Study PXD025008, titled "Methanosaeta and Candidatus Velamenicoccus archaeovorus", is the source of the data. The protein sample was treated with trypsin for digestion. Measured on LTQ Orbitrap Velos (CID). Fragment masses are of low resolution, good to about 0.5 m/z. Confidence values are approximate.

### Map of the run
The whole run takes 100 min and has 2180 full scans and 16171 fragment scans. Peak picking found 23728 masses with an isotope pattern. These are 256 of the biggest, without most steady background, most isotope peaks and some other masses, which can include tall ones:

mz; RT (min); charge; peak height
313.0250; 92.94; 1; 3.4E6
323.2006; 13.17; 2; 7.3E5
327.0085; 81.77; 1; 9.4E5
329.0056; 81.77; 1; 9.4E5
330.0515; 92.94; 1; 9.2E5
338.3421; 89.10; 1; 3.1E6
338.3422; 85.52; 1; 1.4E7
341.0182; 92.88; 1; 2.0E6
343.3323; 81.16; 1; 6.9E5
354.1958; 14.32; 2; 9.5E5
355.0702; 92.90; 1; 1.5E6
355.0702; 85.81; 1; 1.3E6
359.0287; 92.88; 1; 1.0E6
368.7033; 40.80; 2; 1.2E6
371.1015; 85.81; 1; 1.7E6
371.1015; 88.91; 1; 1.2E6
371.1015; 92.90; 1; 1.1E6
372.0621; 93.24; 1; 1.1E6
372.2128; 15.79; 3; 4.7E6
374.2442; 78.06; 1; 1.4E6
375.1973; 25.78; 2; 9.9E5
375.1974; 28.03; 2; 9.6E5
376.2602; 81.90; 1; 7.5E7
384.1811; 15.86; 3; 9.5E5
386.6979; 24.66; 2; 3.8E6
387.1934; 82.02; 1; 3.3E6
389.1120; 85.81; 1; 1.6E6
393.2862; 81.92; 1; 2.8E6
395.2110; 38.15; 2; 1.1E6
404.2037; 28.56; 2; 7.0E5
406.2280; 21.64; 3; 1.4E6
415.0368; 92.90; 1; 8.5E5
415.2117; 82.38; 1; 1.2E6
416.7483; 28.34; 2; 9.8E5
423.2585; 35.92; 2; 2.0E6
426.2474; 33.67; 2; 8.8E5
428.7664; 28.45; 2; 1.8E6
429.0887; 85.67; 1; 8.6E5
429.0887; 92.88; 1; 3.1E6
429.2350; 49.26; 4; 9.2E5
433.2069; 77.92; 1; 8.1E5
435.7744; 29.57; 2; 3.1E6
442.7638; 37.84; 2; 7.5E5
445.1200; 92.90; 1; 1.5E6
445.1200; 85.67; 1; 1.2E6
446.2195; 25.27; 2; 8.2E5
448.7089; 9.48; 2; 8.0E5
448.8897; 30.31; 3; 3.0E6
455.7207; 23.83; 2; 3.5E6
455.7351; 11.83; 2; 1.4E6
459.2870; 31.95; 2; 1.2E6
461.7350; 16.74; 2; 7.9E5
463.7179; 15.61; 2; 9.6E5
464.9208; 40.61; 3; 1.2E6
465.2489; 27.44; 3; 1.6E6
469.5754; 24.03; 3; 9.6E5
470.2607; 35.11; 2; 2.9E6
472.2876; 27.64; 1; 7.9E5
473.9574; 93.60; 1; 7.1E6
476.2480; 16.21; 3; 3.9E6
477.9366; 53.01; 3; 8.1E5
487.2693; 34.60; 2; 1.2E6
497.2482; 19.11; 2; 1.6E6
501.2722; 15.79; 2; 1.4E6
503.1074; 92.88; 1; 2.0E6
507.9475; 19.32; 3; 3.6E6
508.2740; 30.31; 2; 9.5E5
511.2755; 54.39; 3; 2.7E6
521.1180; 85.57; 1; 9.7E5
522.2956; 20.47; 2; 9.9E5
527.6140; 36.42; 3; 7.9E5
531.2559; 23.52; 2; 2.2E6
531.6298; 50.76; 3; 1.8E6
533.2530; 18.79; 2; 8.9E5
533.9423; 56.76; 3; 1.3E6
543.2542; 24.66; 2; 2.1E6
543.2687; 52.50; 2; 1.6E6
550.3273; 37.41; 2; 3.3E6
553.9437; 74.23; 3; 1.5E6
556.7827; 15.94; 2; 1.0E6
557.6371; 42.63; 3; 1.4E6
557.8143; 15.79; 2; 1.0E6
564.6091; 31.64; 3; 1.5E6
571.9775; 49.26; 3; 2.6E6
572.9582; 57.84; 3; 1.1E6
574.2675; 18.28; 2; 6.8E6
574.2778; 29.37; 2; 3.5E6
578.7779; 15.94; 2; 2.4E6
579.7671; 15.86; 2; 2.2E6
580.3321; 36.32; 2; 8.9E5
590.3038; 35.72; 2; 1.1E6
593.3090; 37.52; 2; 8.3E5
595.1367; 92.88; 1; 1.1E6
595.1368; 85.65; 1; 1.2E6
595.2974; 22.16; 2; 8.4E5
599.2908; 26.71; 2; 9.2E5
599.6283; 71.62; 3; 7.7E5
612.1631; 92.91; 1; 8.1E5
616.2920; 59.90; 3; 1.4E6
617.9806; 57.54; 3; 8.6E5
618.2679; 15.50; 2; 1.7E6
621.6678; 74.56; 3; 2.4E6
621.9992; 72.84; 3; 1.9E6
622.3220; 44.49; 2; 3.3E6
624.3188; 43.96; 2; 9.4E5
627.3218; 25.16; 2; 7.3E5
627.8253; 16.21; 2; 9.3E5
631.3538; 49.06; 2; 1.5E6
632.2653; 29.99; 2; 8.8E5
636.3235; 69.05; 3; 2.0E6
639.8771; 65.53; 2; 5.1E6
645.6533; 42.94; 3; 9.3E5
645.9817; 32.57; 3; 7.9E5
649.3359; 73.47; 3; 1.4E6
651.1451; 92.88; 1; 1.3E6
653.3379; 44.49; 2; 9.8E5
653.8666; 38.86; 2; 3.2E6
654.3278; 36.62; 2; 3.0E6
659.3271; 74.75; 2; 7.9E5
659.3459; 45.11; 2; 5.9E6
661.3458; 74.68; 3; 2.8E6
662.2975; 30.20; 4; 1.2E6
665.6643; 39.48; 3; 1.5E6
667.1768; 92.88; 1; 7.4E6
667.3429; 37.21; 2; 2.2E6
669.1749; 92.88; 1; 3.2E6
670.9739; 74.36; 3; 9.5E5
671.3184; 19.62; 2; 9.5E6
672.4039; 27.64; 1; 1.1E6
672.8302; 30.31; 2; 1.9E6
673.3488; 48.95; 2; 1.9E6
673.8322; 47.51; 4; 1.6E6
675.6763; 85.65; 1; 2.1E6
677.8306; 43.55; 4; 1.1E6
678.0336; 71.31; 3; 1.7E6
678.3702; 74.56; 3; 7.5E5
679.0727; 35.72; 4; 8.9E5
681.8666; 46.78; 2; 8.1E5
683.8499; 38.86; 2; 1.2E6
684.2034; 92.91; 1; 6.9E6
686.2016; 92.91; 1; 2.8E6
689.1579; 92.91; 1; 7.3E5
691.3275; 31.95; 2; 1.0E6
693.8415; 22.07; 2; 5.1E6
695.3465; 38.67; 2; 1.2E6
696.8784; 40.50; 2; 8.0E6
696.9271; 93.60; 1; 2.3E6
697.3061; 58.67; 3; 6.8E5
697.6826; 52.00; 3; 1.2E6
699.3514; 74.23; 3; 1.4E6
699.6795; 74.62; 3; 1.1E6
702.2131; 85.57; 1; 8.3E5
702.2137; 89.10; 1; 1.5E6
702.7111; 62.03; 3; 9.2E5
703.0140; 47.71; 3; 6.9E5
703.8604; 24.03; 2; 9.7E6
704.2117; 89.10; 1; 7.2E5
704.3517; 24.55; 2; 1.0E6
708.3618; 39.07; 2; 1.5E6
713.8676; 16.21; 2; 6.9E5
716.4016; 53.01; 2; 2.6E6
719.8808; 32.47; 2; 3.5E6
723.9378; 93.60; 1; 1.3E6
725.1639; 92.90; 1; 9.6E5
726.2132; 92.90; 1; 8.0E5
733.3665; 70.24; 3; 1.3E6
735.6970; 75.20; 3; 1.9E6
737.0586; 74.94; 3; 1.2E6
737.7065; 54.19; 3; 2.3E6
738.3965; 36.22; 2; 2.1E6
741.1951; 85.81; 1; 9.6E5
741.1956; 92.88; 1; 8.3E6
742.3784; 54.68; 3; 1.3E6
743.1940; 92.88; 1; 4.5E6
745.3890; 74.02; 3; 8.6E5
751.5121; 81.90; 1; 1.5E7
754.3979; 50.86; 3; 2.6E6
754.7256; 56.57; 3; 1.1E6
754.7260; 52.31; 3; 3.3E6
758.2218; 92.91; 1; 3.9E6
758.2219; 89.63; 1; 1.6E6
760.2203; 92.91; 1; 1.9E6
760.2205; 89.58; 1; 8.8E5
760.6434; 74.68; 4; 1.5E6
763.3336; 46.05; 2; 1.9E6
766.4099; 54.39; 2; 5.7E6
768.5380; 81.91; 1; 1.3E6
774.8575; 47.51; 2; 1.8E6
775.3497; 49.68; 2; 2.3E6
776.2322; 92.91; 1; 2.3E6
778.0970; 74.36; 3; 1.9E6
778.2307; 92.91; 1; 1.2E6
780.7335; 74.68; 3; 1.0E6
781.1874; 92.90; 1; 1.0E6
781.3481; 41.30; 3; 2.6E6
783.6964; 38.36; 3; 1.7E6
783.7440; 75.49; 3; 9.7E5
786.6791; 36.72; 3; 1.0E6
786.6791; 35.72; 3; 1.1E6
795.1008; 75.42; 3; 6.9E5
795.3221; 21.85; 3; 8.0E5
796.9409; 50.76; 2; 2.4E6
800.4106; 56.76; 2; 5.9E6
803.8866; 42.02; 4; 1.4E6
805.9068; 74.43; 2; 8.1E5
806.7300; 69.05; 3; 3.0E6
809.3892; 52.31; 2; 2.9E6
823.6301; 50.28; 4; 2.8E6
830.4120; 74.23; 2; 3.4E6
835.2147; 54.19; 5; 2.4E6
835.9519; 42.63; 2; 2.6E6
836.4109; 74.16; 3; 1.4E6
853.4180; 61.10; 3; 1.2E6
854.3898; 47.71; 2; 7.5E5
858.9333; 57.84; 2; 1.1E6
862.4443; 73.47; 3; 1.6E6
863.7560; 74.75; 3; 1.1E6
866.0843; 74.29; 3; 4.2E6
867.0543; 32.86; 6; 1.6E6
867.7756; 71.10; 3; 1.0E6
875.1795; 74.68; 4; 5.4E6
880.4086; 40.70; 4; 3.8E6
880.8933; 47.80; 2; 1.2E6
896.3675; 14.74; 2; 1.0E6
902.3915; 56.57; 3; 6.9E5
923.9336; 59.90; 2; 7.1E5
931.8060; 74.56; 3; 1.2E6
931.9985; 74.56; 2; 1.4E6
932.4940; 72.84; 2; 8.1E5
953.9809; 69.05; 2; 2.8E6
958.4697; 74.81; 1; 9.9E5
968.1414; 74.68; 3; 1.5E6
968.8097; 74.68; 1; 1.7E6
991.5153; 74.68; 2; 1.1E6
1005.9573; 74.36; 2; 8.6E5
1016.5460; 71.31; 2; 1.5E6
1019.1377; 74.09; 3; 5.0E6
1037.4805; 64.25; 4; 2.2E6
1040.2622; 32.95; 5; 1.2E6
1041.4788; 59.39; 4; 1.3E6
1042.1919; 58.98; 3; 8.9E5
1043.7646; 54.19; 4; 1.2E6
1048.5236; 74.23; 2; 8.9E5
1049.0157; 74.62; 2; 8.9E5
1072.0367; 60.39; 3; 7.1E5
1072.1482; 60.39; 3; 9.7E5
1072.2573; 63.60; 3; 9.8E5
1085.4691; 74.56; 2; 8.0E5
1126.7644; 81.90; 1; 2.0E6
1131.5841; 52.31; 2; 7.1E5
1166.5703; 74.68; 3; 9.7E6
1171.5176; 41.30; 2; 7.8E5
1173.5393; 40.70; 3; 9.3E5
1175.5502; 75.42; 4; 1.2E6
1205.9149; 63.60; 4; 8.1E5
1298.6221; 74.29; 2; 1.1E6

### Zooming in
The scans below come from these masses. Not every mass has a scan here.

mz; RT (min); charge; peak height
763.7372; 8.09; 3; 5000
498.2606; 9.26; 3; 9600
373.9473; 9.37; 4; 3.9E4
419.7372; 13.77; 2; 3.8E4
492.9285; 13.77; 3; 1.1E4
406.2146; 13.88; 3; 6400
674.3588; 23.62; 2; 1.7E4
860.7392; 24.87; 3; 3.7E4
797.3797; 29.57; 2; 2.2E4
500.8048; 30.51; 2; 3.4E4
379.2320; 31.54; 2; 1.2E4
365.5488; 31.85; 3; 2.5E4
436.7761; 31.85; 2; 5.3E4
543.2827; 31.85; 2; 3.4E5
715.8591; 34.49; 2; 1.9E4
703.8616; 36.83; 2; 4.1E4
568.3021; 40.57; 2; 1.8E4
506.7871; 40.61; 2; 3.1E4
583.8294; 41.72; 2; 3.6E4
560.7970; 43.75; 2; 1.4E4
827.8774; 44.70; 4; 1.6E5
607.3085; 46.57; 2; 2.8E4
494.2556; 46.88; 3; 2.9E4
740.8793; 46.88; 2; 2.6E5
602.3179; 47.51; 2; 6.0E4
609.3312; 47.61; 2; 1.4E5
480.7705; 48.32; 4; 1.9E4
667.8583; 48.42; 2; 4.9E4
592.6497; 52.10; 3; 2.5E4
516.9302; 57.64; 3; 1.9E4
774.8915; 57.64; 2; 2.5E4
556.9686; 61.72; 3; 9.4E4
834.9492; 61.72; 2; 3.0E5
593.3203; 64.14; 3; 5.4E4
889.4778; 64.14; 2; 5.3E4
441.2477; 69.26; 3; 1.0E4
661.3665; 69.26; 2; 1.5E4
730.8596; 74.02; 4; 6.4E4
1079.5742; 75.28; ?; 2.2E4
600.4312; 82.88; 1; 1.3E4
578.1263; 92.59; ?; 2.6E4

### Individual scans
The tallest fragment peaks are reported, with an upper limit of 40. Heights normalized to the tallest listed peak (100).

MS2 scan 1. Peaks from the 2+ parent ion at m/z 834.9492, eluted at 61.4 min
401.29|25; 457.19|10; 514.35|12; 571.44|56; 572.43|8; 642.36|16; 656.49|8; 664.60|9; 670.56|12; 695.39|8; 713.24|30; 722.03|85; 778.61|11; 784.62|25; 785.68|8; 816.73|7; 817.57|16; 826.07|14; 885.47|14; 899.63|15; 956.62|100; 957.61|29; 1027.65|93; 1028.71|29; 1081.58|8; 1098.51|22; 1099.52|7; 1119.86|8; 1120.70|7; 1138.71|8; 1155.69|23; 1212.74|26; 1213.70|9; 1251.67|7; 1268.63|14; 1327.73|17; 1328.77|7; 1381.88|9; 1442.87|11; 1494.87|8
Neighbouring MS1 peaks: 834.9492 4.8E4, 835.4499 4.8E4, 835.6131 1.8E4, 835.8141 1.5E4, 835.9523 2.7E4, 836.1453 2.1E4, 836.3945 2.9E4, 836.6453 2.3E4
Likeliest peptide: LLDDGQAGDNVGLLLR (prob. 99%)
Peak assignments: 401.29 = y3+, 571.44 = y5+, 670.56 = y6+, 784.62 = y7+, 899.63 = y8+, 956.62 = y9+, 1027.65 = y10+, 1155.69 = y11+, 1212.74 = y12+, 1327.73 = y13+, 664.60 = y13++, 1442.87 = y14+, 722.03 = y14++, 778.61 = y15++, 457.19 = b4+, 642.36 = b6+, 885.47 = b9+, 1098.51 = b11+, 1268.63 = b13+, 1381.88 = b14+, 1494.87 = b15+, 1138.71 = y11-NH3+, 695.39 = b7-H2O+, 1081.58 = b11-NH3+, 1251.67 = b13-NH3+, 514.35 = b5+ or y4+, 826.07 = parent-H2O++, 572.43 = y5+ isotope, 785.68 = y7+ isotope, 957.61 = y9+ isotope, 1028.71 = y10+ isotope, 1099.52 = b11+ isotope, 1213.70 = y12+ isotope, 1328.77 = y13+ isotope

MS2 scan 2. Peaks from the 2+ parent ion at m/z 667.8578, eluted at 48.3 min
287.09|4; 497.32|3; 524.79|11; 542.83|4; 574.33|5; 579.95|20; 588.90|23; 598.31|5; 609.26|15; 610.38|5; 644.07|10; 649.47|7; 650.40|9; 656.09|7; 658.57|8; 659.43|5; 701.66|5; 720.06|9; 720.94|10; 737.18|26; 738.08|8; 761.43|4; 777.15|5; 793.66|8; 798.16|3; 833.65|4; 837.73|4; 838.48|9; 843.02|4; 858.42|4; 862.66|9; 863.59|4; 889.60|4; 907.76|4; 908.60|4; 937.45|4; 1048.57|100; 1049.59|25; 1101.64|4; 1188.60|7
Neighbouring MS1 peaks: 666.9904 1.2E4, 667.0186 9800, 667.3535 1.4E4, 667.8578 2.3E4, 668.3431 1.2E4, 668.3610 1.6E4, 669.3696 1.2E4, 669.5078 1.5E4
Likeliest peptide: SAQPLTYQWIK (prob. 99%)
Peak assignments: 574.33 = y4+, 838.48 = y6+, 1048.57 = y8+, 524.79 = y8++, 588.90 = y9++, 287.09 = b3+, 497.32 = b5+, 598.31 = b6+, 761.43 = b7+, 1188.60 = b10+, 579.95 = y9-H2O++, 658.57 = parent-H2O++, 1049.59 = y8+ isotope

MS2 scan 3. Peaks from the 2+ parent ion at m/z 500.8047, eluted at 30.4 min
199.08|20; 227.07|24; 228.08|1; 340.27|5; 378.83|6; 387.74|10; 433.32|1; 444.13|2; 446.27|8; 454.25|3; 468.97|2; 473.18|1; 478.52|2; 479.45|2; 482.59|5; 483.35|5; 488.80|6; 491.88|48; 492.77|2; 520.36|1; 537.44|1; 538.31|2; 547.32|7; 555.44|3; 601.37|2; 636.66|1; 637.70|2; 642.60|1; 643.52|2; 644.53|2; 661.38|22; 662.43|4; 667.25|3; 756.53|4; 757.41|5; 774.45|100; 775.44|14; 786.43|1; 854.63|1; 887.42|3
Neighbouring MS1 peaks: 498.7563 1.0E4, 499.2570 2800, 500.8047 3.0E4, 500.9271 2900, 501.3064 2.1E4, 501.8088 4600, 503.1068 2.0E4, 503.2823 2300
Likeliest peptide: LIINTPTTK (prob. 99%)
Peak assignments: 446.27 = y4+, 547.32 = y5+, 661.38 = y6+, 774.45 = y7+, 387.74 = y7++, 887.42 = y8+, 227.07 = b2+, 340.27 = b3+, 454.25 = b4+, 555.44 = b5+, 756.53 = y7-H2O+, 757.41 = y7-NH3+, 378.83 = y7-H2O++, 199.08 = a2+, 491.88 = parent-H2O++, 662.43 = y6+ isotope, 775.44 = y7+ isotope

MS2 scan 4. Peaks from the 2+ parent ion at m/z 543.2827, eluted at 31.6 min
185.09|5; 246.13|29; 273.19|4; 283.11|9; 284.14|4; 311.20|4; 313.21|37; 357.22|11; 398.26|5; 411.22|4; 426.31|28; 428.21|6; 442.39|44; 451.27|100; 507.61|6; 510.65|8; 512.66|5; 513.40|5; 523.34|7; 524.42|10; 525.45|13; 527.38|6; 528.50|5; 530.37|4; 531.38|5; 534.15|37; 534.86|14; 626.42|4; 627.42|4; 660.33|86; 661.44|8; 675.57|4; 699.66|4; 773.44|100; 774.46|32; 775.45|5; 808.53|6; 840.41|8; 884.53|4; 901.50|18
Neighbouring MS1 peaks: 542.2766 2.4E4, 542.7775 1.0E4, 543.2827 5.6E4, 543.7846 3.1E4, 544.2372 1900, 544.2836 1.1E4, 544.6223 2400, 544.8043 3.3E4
Likeliest peptide: ALQLDPSDAR (prob. 99%)
Peak assignments: 246.13 = y2+, 273.19 = y5++, 660.33 = y6+, 773.44 = y7+, 901.50 = y8+, 451.27 = y8++, 185.09 = b2+, 313.21 = b3+, 426.31 = b4+, 840.41 = b8+, 527.38 = y5-H2O+, 884.53 = y8-NH3+, 442.39 = y8-H2O++, 523.34 = b5-H2O+, 524.42 = b5-NH3+, 398.26 = a4+, 513.40 = a5+, 534.15 = parent-H2O++, 661.44 = y6+ isotope, 774.46 = y7+ isotope

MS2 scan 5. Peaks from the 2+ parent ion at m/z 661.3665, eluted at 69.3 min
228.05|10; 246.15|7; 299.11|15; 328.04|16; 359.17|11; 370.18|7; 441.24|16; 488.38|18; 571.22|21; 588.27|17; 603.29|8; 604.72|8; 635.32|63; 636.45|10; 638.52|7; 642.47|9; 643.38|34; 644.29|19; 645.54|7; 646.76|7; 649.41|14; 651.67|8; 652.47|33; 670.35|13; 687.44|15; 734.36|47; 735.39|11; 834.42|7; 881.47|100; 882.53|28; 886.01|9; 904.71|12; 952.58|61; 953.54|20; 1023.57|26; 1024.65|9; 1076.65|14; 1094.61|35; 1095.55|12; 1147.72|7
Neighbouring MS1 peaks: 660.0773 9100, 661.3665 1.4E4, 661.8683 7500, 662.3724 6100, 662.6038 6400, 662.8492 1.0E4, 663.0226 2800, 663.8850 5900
Likeliest peptide: INAAAFVFEIAR (prob. 99%)
Peak assignments: 246.15 = y2+, 359.17 = y3+, 488.38 = y4+, 635.32 = y5+, 734.36 = y6+, 881.47 = y7+, 952.58 = y8+, 1023.57 = y9+, 1094.61 = y10+, 604.72 = y11++, 228.05 = b2+, 299.11 = b3+, 370.18 = b4+, 441.24 = b5+, 588.27 = b6+, 687.44 = b7+, 834.42 = b8+, 1076.65 = b10+, 1147.72 = b11+, 571.22 = b6-NH3+, 670.35 = b7-NH3+, 652.47 = parent-H2O++, 636.45 = y5+ isotope, 735.39 = y6+ isotope, 882.53 = y7+ isotope, 953.54 = y8+ isotope, 1024.65 = y9+ isotope, 1095.55 = y10+ isotope

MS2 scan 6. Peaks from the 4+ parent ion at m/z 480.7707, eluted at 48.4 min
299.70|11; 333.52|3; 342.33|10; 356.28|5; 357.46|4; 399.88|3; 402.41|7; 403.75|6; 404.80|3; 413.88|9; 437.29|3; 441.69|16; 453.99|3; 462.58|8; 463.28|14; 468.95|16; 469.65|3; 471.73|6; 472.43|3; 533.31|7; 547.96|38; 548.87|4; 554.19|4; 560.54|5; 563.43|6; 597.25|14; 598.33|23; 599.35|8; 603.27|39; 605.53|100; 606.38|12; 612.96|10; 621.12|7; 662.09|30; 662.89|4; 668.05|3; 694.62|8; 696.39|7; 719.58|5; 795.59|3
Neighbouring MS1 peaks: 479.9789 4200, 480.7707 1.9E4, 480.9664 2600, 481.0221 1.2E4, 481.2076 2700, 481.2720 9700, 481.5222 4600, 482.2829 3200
Likeliest peptide: IKQIDIDGNKVYMALAK (prob. 99%)
Peak assignments: 402.41 = y4+, 533.31 = y5+, 696.39 = y6+, 462.58 = y8++, 547.96 = y10++, 605.53 = y11++, 662.09 = y12++, 441.69 = y12+++, 719.58 = y13++, 603.27 = y16+++, 598.33 = b5+, 299.70 = b5++, 413.88 = b7++, 563.43 = b10++, 612.96 = b11++, 694.62 = b12++, 463.28 = b12+++, 342.33 = a3+, 599.35 = b5+ isotope

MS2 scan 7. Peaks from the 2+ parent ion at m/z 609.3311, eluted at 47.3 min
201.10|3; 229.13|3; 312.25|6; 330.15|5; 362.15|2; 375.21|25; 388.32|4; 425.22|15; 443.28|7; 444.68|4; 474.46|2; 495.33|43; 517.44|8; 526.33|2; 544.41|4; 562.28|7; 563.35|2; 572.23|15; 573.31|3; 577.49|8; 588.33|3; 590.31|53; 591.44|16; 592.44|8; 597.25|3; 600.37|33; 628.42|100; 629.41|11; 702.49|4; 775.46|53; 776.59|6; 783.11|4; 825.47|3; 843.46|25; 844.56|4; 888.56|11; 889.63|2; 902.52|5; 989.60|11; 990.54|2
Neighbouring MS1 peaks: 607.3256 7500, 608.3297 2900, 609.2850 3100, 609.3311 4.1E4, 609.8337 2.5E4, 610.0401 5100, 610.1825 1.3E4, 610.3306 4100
Likeliest peptide: DITLM[Oxidation]PGVSIR (prob. 99%)
Peak assignments: 375.21 = y3+, 474.46 = y4+, 628.42 = y6+, 775.46 = y7+, 388.32 = y7++, 888.56 = y8+, 989.60 = y9+, 495.33 = y9++, 229.13 = b2+, 330.15 = b3+, 443.28 = b4+, 590.31 = b5+, 843.46 = b8+, 312.25 = b3-H2O+, 425.22 = b4-H2O+, 572.23 = b5-H2O+, 825.47 = b8-H2O+, 201.10 = a2+, 562.28 = a5+, 902.52 = a9+, 600.37 = parent-H2O++, 591.44 = b5+ isotope, 629.41 = y6+ isotope, 776.59 = y7+ isotope, 844.56 = b8+ isotope, 889.63 = y8+ isotope, 990.54 = y9+ isotope

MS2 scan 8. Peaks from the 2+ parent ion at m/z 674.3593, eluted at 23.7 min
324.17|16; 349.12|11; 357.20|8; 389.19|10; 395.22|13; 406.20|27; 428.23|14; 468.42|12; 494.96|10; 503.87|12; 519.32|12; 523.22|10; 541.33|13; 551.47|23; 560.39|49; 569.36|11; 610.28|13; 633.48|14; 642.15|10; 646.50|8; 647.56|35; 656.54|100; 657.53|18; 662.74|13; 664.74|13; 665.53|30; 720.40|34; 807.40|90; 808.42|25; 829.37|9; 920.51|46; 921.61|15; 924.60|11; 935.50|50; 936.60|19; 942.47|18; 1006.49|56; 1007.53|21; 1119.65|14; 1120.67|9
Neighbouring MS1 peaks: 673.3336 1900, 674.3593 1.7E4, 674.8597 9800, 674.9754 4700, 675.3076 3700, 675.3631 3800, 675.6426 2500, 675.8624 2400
Likeliest peptide: EVIAQSSNIGTTK (prob. 99%)
Peak assignments: 349.12 = y3+, 406.20 = y4+, 519.32 = y5+, 633.48 = y6+, 720.40 = y7+, 807.40 = y8+, 935.50 = y9+, 468.42 = y9++, 1006.49 = y10+, 503.87 = y10++, 1119.65 = y11+, 560.39 = y11++, 541.33 = b5+, 829.37 = b8+, 942.47 = b9+, 389.19 = y4-NH3+, 324.17 = b3-H2O+, 395.22 = b4-H2O+, 523.22 = b5-H2O+, 610.28 = b6-H2O+, 665.53 = parent-H2O++, 808.42 = y8+ isotope, 936.60 = y9+ isotope, 1007.53 = y10+ isotope, 1120.67 = y11+ isotope

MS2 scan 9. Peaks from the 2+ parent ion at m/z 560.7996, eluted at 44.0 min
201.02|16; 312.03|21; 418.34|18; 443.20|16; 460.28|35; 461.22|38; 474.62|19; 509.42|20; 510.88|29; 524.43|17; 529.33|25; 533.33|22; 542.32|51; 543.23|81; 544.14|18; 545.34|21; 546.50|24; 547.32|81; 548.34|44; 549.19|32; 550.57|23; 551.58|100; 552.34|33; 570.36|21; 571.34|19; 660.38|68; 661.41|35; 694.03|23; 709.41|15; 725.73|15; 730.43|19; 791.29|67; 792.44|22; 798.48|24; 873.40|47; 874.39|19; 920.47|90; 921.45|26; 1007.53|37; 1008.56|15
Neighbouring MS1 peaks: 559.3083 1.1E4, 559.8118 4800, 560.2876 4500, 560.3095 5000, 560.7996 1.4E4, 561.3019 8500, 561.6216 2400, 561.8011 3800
Likeliest peptide: ISEMISEALK (prob. 99%)
Peak assignments: 460.28 = y4+, 547.32 = y5+, 660.38 = y6+, 791.29 = y7+, 920.47 = y8+, 1007.53 = y9+, 201.02 = b2+, 461.22 = b4+, 529.33 = y5-H2O+, 443.20 = b4-H2O+, 551.58 = parent-H2O++, 792.44 = y7+ isotope, 921.45 = y8+ isotope, 1008.56 = y9+ isotope

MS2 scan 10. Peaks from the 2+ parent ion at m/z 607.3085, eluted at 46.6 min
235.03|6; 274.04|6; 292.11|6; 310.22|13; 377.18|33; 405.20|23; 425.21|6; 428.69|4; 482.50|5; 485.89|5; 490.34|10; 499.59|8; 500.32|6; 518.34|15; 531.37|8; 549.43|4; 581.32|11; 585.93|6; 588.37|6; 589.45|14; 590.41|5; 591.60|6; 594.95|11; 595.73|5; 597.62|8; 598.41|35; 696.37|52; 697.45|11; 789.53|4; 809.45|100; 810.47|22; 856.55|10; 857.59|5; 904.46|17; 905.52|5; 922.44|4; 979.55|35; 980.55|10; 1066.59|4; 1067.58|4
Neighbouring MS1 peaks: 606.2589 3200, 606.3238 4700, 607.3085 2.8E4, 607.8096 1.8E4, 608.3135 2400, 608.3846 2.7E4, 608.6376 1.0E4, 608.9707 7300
Likeliest peptide: FSGIIN[Deamidated]GVDYK (prob. 99%)
Peak assignments: 310.22 = y2+, 425.21 = y3+, 581.32 = y5+, 696.37 = y6+, 809.45 = y7+, 922.44 = y8+, 979.55 = y9+, 1066.59 = y10+, 235.03 = b2+, 405.20 = b4+, 518.34 = b5+, 789.53 = b8+, 904.46 = b9+, 1067.58 = b10+, 274.04 = b3-H2O+, 500.32 = b5-H2O+, 377.18 = a4+, 490.34 = y9++ or a5+, 598.41 = parent-H2O++, 697.45 = y6+ isotope, 810.47 = y7+ isotope, 980.55 = y9+ isotope

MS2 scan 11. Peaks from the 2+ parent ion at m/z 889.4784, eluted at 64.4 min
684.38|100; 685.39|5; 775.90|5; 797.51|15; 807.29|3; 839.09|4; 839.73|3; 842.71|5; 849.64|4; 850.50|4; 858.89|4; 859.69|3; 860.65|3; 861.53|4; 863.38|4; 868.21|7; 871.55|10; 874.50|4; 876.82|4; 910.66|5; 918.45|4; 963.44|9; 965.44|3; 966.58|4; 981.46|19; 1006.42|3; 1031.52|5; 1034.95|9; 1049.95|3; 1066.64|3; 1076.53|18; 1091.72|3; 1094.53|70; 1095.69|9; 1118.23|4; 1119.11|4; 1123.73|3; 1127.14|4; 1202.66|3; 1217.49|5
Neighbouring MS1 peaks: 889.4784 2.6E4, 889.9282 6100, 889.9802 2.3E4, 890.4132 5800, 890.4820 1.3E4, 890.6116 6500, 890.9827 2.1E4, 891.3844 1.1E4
Likeliest peptide: SFIVEYELIPGQVQR (prob. 90%)
Peak assignments: 684.38 = y6+, 797.51 = y7+, 1202.66 = y10+, 981.46 = b8+, 1094.53 = b9+, 963.44 = b8-H2O+, 1076.53 = b9-H2O+, 685.39 = y6+ isotope, 1095.69 = b9+ isotope

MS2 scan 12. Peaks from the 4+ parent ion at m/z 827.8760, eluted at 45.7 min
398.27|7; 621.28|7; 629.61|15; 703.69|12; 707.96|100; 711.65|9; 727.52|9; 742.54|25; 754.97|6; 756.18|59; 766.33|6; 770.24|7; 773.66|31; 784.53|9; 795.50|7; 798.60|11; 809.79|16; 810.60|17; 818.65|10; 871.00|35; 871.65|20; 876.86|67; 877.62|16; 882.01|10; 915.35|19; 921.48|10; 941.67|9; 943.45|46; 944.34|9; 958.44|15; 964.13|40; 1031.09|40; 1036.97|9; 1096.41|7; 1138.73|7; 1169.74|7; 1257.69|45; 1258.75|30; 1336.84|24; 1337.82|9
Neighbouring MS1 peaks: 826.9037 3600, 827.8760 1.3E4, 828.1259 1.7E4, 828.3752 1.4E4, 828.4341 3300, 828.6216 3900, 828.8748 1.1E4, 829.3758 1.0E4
Likeliest peptide: not identified

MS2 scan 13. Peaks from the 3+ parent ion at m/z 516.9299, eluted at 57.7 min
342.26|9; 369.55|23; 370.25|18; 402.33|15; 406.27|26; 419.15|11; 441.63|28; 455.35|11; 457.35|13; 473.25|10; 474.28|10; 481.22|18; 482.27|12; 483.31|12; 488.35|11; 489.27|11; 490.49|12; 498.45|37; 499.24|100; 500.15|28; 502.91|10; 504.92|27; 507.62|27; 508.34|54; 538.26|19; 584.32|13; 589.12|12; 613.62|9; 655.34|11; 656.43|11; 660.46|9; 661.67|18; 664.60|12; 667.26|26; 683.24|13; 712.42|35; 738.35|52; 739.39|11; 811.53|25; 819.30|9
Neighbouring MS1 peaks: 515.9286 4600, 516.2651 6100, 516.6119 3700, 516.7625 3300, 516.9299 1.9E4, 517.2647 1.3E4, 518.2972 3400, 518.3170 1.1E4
Likeliest peptide: IIDEIAGVAEFDEK (prob. 99%)
Peak assignments: 538.26 = y4+, 667.26 = y5+, 738.35 = y6+, 419.15 = y7++, 483.31 = y9++, 342.26 = b3+, 584.32 = b5+, 655.34 = b6+, 712.42 = b7+, 811.53 = b8+, 406.27 = b8++, 739.39 = y6+ isotope

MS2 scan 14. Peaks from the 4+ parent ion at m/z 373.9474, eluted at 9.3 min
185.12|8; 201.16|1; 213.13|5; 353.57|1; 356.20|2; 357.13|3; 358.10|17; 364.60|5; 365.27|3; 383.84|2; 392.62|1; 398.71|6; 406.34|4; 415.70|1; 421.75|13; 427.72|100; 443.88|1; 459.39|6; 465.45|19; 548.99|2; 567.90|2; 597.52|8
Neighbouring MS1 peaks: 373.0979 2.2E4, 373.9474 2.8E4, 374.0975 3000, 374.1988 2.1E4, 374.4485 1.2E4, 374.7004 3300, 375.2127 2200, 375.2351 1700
Likeliest peptide: VISPSKDGATM[Oxidation]KDK (prob. 90%)
Peak assignments: 597.52 = y11++, 398.71 = y11+++, 427.72 = y12+++, 465.45 = y13+++, 213.13 = b2+, 421.75 = y12-H2O+++, 185.12 = a2+

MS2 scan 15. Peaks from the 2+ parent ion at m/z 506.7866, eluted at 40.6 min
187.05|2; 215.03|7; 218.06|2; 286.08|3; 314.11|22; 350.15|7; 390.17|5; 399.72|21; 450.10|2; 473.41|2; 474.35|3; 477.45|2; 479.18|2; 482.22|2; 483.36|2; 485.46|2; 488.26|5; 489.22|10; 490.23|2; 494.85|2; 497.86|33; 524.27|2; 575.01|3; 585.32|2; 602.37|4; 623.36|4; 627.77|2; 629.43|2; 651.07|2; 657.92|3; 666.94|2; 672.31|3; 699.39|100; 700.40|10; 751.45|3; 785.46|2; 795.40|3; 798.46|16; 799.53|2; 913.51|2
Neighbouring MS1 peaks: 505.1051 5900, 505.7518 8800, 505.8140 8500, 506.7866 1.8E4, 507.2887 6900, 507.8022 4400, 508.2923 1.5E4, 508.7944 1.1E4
Likeliest peptide: VDVPIVGDAK (prob. 99%)
Peak assignments: 390.17 = y4+, 489.22 = y5+, 602.37 = y6+, 699.39 = y7+, 350.15 = y7++, 798.46 = y8+, 399.72 = y8++, 215.03 = b2+, 314.11 = b3+, 524.27 = b5+, 623.36 = b6+, 795.40 = b8+, 585.32 = y6-NH3+, 187.05 = a2+, 286.08 = a3+, 497.86 = parent-H2O++, 490.23 = y5+ isotope, 700.40 = y7+ isotope, 799.53 = y8+ isotope

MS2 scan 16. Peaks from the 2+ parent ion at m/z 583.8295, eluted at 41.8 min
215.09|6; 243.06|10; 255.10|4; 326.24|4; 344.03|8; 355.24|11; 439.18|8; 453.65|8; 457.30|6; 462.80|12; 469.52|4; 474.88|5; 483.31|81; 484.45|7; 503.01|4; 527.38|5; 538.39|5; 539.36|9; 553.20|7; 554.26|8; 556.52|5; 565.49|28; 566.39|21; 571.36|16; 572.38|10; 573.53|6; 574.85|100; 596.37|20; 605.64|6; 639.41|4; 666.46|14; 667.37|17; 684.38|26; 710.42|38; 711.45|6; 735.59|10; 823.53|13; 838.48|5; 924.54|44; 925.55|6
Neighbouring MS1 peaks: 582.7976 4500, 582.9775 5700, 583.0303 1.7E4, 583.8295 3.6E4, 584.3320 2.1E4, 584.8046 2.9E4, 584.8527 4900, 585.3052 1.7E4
Likeliest peptide: IETLNLPGGPR (prob. 99%)
Peak assignments: 483.31 = y5+, 596.37 = y6+, 710.42 = y7+, 823.53 = y8+, 924.54 = y9+, 462.80 = y9++, 527.38 = y10++, 243.06 = b2+, 457.30 = b4+, 571.36 = b5+, 684.38 = b6+, 838.48 = b8+, 255.10 = y2-NH3+, 326.24 = b3-H2O+, 439.18 = b4-H2O+, 553.20 = b5-H2O+, 554.26 = b5-NH3+, 666.46 = b6-H2O+, 667.37 = b6-NH3+, 215.09 = a2+, 574.85 = parent-H2O++, 484.45 = y5+ isotope, 711.45 = y7+ isotope, 925.55 = y9+ isotope

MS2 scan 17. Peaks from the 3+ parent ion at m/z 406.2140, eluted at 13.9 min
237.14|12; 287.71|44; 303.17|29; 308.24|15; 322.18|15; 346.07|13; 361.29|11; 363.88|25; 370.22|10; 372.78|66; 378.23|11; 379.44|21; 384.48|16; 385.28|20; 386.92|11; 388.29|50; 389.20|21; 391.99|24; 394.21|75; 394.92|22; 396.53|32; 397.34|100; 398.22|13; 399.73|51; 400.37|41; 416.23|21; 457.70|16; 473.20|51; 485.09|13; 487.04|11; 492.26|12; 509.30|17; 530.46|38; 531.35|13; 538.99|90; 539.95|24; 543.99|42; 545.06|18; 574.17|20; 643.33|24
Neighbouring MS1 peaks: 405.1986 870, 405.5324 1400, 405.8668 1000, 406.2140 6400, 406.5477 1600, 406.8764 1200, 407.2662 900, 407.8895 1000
Likeliest peptide: NDKGEVTGIQR (prob. 99%)
Peak assignments: 303.17 = y2+, 416.23 = y3+, 473.20 = y4+, 574.17 = y5+, 287.71 = y5++, 643.33 = b6+, 322.18 = b6++, 372.78 = b7++, 457.70 = b9++, 400.37 = parent-H2O+++

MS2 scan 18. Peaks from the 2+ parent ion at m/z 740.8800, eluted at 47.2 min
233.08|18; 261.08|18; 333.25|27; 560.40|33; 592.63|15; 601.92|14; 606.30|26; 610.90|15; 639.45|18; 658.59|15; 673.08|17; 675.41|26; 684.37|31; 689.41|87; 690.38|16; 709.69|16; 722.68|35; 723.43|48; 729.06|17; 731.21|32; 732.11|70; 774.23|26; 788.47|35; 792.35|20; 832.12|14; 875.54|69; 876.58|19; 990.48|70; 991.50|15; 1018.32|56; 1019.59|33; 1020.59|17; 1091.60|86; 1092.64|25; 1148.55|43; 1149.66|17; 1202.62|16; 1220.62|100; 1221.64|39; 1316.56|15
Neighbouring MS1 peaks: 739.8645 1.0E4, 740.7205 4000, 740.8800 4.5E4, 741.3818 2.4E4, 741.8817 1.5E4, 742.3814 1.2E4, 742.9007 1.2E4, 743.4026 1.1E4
Likeliest peptide: IFETDSVENISVK (prob. 99%)
Peak assignments: 333.25 = y3+, 560.40 = y5+, 689.41 = y6+, 788.47 = y7+, 875.54 = y8+, 990.48 = y9+, 1091.60 = y10+, 1220.62 = y11+, 610.90 = y11++, 684.37 = y12++, 261.08 = b2+, 606.30 = b5+, 792.35 = b7+, 1148.55 = b10+, 1202.62 = y11-H2O+, 601.92 = y11-H2O++, 1316.56 = b12-H2O+, 233.08 = a2+, 675.41 = b6-H2O+ or y12-H2O++, 732.11 = parent-H2O++, 690.38 = y6+ isotope, 876.58 = y8+ isotope, 991.50 = y9+ isotope, 1092.64 = y10+ isotope, 1149.66 = b10+ isotope, 1221.64 = y11+ isotope

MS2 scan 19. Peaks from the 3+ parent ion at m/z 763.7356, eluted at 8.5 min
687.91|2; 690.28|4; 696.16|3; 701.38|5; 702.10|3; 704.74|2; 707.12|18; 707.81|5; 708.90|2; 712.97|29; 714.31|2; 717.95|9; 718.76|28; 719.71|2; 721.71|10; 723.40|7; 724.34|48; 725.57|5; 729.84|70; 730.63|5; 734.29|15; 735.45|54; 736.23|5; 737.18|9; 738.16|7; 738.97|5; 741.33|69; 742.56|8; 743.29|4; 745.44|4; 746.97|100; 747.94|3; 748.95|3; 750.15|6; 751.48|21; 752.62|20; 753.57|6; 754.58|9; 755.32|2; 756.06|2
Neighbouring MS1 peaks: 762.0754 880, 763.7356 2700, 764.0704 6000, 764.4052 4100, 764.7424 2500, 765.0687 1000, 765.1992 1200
Likeliest peptide: not identified

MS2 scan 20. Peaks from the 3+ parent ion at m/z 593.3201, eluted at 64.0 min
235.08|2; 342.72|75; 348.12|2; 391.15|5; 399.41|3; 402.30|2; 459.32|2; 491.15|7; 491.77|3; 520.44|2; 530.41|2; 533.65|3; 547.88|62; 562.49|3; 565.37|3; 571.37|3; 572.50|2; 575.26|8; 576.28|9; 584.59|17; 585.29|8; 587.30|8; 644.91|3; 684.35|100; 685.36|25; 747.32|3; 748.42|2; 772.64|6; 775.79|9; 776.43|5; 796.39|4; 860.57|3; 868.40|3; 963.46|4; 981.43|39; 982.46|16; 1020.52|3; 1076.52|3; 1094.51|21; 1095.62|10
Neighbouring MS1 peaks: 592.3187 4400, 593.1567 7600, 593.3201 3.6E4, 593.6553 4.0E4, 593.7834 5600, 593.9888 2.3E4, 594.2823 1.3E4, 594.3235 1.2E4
Same neutral mass as scan 11, at another charge and at about the same time. Shared peaks include scan 11's b8+, b9+ and y6+.
Likeliest peptide: SFIVEYELIPGQVQR (prob. 99%)
Peak assignments: 402.30 = y3+, 530.41 = y4+, 684.35 = y6+, 342.72 = y6++, 399.41 = y7++, 520.44 = y9++, 772.64 = y13++, 235.08 = b2+, 348.12 = b3+, 576.28 = b5+, 868.40 = b7+, 981.43 = b8+, 491.15 = b8++, 1094.51 = b9+, 547.88 = b9++, 963.46 = b8-H2O+, 1076.52 = b9-H2O+, 685.36 = y6+ isotope, 982.46 = b8+ isotope, 1095.62 = b9+ isotope

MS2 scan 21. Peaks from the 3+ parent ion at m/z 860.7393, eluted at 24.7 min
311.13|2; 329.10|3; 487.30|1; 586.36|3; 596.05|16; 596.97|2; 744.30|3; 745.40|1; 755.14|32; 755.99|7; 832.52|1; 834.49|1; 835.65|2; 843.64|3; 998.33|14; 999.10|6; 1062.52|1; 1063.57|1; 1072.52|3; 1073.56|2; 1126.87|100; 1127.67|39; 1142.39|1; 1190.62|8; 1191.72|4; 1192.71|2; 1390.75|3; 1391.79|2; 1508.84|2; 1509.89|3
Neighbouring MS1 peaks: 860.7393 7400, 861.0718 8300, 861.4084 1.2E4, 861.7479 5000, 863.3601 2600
Likeliest peptide: no reliable match

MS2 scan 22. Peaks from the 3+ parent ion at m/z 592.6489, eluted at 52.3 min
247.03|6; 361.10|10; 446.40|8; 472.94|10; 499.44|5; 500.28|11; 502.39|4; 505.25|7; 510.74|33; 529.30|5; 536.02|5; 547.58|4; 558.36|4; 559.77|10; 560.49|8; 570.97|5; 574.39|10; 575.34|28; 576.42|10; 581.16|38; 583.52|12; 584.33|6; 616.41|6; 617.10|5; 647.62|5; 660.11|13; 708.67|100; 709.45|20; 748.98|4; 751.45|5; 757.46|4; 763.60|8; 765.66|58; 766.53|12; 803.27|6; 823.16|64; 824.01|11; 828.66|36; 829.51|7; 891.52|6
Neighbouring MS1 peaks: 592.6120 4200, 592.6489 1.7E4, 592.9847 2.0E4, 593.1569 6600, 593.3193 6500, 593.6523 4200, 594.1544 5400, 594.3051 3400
Likeliest peptide: MDNPSIVKPYELITR (prob. 99%)
Peak assignments: 502.39 = y4+, 891.52 = y7+, 446.40 = y7++, 559.77 = y9++, 616.41 = y10++, 660.11 = y11++, 708.67 = y12++, 472.94 = y12+++, 765.66 = y13++, 823.16 = y14++, 247.03 = b2+, 361.10 = b3+, 757.46 = b7+, 510.74 = y8++ or y13+++

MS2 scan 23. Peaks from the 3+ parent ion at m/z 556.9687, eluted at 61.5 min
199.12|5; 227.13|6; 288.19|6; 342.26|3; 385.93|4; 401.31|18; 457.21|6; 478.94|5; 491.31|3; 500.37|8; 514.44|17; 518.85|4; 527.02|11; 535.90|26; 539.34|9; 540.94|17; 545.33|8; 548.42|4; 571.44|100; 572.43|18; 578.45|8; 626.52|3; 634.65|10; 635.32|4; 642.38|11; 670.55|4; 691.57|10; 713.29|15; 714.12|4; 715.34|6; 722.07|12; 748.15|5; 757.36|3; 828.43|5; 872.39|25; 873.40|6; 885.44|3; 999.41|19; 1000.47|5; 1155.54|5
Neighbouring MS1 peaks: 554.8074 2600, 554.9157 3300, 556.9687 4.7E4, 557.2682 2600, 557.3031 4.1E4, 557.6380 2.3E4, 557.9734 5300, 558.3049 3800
Same neutral mass as scan 1, in a different charge state and at about the same time. The peaks in common include scan 1's b4+, b6+, b9+, y3+, y5+, y6+ and y14++.
Likeliest peptide: LLDDGQAGDNVGLLLR (prob. 99%)
Peak assignments: 288.19 = y2+, 401.31 = y3+, 571.44 = y5+, 670.55 = y6+, 478.94 = y9++, 722.07 = y14++, 227.13 = b2+, 342.26 = b3+, 457.21 = b4+, 642.38 = b6+, 713.29 = b7+, 385.93 = b8++, 885.44 = b9+, 999.41 = b10+, 500.37 = b10++, 1155.54 = b12+, 634.65 = b13++, 691.57 = b14++, 748.15 = b15++, 491.31 = b10-H2O++, 540.94 = b11-H2O++, 199.12 = a2+, 514.44 = y4+ or y10++, 578.45 = y11++ or b12++, 572.43 = y5+ isotope, 714.12 = b7+ isotope, 1000.47 = b10+ isotope

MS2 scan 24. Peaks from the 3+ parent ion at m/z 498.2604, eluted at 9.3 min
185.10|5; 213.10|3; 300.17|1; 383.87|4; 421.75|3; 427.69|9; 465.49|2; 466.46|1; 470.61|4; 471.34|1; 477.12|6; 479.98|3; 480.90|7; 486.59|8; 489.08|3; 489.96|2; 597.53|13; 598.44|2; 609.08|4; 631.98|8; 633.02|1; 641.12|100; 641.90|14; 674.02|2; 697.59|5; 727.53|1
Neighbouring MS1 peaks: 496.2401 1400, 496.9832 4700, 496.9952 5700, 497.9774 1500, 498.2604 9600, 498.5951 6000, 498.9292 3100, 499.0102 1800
The same neutral mass as scan 14, in a different charge state and at about the same time. Shared peaks include scan 14's b2+, y11++ and y12+++.
Likeliest peptide: VISPSKDGATM[Oxidation]KDK (prob. 90%)
Peak assignments: 597.53 = y11++, 641.12 = y12++, 427.69 = y12+++, 697.59 = y13++, 213.10 = b2+, 300.17 = b3+, 727.53 = b7+, 674.02 = b13++, 631.98 = y12-H2O++, 185.10 = a2+

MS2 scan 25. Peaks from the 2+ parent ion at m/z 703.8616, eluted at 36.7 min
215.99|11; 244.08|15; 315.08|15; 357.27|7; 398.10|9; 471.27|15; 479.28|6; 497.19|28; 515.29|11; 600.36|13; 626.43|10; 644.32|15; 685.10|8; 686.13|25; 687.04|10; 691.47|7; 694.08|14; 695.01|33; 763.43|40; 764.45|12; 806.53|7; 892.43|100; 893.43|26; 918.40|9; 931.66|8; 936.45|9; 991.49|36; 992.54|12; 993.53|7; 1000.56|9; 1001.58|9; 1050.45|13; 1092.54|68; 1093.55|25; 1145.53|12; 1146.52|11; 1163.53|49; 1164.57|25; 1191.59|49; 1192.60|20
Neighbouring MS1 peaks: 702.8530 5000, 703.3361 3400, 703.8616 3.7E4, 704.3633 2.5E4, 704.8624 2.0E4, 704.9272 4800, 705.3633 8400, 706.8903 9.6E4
Likeliest peptide: SQVTVEYEGGLPK (prob. 99%)
Peak assignments: 244.08 = y2+, 357.27 = y3+, 471.27 = y5+, 600.36 = y6+, 763.43 = y7+, 892.43 = y8+, 991.49 = y9+, 1092.54 = y10+, 1191.59 = y11+, 215.99 = b2+, 315.08 = b3+, 515.29 = b5+, 644.32 = b6+, 936.45 = b8+, 1050.45 = b10+, 1163.53 = b11+, 398.10 = b4-H2O+, 497.19 = b5-H2O+, 918.40 = b8-H2O+, 1145.53 = b11-H2O+, 695.01 = parent-H2O++, 764.45 = y7+ isotope, 893.43 = y8+ isotope, 992.54 = y9+ isotope, 1093.55 = y10+ isotope, 1164.57 = b11+ isotope, 1192.60 = y11+ isotope

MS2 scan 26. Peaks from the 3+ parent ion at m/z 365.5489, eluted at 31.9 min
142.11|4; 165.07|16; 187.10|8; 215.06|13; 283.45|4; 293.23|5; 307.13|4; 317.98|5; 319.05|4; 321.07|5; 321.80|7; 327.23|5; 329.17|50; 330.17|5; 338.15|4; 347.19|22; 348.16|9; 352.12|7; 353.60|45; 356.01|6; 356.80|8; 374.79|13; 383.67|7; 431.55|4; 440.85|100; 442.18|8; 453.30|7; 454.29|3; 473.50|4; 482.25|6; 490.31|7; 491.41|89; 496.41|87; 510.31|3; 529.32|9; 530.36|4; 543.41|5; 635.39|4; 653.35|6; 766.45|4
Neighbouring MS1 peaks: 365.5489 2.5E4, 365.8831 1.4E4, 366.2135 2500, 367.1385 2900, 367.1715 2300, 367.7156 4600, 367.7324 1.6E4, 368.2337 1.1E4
Likeliest peptide: LTTHISLPGR (prob. 99%)
Peak assignments: 329.17 = y3+, 165.07 = y3++, 442.18 = y4+, 529.32 = y5+, 440.85 = y8++, 491.41 = y9++, 453.30 = b4+, 653.35 = b6+, 327.23 = b6++, 766.45 = b7+, 383.67 = b7++, 374.79 = b7-H2O++, 187.10 = a2+, 215.06 = b2+ or y2-NH3+, 530.36 = y5+ isotope

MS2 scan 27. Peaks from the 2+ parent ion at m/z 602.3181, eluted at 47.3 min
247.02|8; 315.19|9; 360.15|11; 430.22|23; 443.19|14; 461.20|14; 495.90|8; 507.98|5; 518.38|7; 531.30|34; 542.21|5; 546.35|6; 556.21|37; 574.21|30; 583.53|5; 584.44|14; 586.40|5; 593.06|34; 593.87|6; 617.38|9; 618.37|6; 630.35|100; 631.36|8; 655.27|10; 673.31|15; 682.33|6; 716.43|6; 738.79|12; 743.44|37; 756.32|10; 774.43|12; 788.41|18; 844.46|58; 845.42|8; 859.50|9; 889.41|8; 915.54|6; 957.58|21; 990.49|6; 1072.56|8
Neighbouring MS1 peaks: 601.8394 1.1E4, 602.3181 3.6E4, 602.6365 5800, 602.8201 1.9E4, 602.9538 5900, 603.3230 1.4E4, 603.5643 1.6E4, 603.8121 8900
Likeliest peptide: MDITIVTDPAK (prob. 99%)
Peak assignments: 315.19 = y3+, 430.22 = y4+, 531.30 = y5+, 630.35 = y6+, 743.44 = y7+, 844.46 = y8+, 957.58 = y9+, 1072.56 = y10+, 247.02 = b2+, 360.15 = b3+, 461.20 = b4+, 574.21 = b5+, 673.31 = b6+, 774.43 = b7+, 889.41 = b8+, 443.19 = b4-H2O+, 556.21 = b5-H2O+, 655.27 = b6-H2O+, 756.32 = b7-H2O+, 546.35 = a5+, 593.06 = parent-H2O++, 631.36 = y6+ isotope, 845.42 = y8+ isotope

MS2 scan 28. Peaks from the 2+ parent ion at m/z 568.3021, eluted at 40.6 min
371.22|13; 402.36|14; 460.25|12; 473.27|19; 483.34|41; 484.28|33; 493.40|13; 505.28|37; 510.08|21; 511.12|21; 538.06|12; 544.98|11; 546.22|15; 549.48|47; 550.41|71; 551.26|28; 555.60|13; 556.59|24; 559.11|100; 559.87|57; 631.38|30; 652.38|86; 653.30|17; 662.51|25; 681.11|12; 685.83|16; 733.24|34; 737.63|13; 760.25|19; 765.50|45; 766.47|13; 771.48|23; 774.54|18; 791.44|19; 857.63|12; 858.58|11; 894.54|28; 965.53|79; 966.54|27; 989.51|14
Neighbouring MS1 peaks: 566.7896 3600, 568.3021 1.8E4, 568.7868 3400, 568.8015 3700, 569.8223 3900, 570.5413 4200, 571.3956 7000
Likeliest peptide: AVAELFEQTK (prob. 99%)
Peak assignments: 505.28 = y4+, 652.38 = y5+, 765.50 = y6+, 894.54 = y7+, 965.53 = y8+, 483.34 = y8++, 371.22 = b4+, 631.38 = b6+, 989.51 = b9+, 559.11 = parent-H2O++, 653.30 = y5+ isotope, 766.47 = y6+ isotope, 966.54 = y8+ isotope

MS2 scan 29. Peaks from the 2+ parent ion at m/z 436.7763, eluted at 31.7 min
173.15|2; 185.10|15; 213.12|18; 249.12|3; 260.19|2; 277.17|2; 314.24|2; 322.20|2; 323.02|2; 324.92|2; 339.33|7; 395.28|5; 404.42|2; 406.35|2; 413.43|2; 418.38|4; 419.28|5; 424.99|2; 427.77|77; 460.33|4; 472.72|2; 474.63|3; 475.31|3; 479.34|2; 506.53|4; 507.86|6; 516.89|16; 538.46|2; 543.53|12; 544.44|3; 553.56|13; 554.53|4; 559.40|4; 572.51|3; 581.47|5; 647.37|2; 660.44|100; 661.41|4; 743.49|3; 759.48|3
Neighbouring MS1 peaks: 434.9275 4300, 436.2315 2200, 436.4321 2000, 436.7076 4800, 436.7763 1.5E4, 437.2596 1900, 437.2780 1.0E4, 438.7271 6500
Likeliest peptide: IVTVAELK (prob. 99%)
Peak assignments: 260.19 = y2+, 460.33 = y4+, 559.40 = y5+, 660.44 = y6+, 759.48 = y7+, 213.12 = b2+, 314.24 = b3+, 413.43 = b4+, 395.28 = b4-H2O+, 185.10 = a2+, 427.77 = parent-H2O++, 661.41 = y6+ isotope

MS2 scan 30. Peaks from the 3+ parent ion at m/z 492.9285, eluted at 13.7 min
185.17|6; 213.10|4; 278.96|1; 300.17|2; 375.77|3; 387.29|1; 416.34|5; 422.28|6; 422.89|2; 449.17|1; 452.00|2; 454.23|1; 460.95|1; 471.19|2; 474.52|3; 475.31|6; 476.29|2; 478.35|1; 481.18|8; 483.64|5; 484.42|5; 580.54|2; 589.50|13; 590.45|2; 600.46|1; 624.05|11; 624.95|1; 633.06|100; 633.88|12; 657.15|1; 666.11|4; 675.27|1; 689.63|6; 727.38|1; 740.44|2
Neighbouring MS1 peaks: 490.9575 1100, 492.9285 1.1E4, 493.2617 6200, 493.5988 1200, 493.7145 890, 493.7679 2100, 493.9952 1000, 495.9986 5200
Compared with scan 24, this peptide measures about 16.00 Da lighter. Recurring here: that scan's b2+. Moved by the same mass, divided by the ion's charge: that scan's b13++ to 666.11, y11++ to 589.50, y12++ to 633.06, y12+++ to 422.28, y13++ to 689.63.
Likeliest peptide: VISPSKDGATMKDK (prob. 99%)
Peak assignments: 375.77 = y7++, 589.50 = y11++, 633.06 = y12++, 422.28 = y12+++, 689.63 = y13++, 213.10 = b2+, 484.42 = b5+, 666.11 = b13++, 624.05 = y12-H2O++, 185.17 = a2+

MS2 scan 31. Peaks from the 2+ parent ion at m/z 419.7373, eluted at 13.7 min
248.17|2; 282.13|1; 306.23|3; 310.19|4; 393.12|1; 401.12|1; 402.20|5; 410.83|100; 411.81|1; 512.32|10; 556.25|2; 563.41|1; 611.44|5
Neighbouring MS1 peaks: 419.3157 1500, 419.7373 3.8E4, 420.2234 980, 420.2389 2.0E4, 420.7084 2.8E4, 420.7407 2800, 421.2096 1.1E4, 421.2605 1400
Likeliest peptide: KPTTTYK (prob. 25%)
Peak assignments: 512.32 = y4+, 410.83 = parent-H2O++

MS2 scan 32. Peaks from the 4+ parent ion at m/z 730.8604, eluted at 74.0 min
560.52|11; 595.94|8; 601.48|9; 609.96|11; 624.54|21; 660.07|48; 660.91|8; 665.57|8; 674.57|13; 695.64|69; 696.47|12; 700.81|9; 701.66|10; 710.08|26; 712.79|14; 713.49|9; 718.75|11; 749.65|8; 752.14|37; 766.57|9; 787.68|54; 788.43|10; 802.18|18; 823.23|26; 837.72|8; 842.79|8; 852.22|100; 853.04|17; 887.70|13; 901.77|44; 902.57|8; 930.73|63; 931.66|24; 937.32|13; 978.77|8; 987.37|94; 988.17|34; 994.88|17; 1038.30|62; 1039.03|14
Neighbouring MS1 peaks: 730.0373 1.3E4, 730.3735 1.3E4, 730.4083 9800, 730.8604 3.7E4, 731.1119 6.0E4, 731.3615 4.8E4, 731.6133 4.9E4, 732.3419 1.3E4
Likeliest peptide: TKGEGM[Oxidation]ILSDAVEAIAAYDDGTIDLHAK (prob. 90%)
Peak assignments: 624.54 = y11++, 660.07 = y12++, 695.64 = y13++, 752.14 = y14++, 787.68 = y15++, 852.22 = y16++, 937.32 = y18++, 994.88 = y19++, 1038.30 = y20++, 560.52 = b11++, 609.96 = b12++, 674.57 = b13++, 710.08 = b14++, 766.57 = b15++, 802.18 = b16++, 837.72 = b17++, 901.77 = y17++ or b26+++

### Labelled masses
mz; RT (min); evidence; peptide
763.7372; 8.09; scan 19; unknown
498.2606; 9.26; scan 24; VISPSKDGATM[Oxidation]KDK
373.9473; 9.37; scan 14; VISPSKDGATM[Oxidation]KDK
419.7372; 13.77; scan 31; KPTTTYK (only a guess)
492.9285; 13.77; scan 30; VISPSKDGATMKDK
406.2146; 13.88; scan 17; NDKGEVTGIQR
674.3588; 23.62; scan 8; EVIAQSSNIGTTK
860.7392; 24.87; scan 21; unknown
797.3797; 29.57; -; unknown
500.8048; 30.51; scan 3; LIINTPTTK
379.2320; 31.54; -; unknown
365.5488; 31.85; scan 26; LTTHISLPGR
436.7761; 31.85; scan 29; IVTVAELK
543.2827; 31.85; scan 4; ALQLDPSDAR
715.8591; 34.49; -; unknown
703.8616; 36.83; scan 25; SQVTVEYEGGLPK
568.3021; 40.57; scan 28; AVAELFEQTK
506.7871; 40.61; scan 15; VDVPIVGDAK
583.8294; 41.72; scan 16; IETLNLPGGPR
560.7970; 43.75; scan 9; ISEMISEALK
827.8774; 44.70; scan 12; unknown
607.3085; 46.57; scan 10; FSGIIN[Deamidated]GVDYK
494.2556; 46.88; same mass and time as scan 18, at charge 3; IFETDSVENISVK
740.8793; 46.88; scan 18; IFETDSVENISVK
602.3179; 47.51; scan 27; MDITIVTDPAK
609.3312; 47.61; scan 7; DITLM[Oxidation]PGVSIR
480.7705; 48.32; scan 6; IKQIDIDGNKVYMALAK
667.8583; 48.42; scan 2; SAQPLTYQWIK
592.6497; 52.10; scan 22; MDNPSIVKPYELITR
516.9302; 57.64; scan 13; IIDEIAGVAEFDEK
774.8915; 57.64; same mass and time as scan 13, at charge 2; IIDEIAGVAEFDEK
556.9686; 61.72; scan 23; LLDDGQAGDNVGLLLR
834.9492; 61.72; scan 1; LLDDGQAGDNVGLLLR
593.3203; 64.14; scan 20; SFIVEYELIPGQVQR
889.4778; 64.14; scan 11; SFIVEYELIPGQVQR
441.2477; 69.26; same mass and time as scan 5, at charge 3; INAAAFVFEIAR
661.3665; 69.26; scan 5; INAAAFVFEIAR
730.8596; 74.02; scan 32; TKGEGM[Oxidation]ILSDAVEAIAAYDDGTIDLHAK
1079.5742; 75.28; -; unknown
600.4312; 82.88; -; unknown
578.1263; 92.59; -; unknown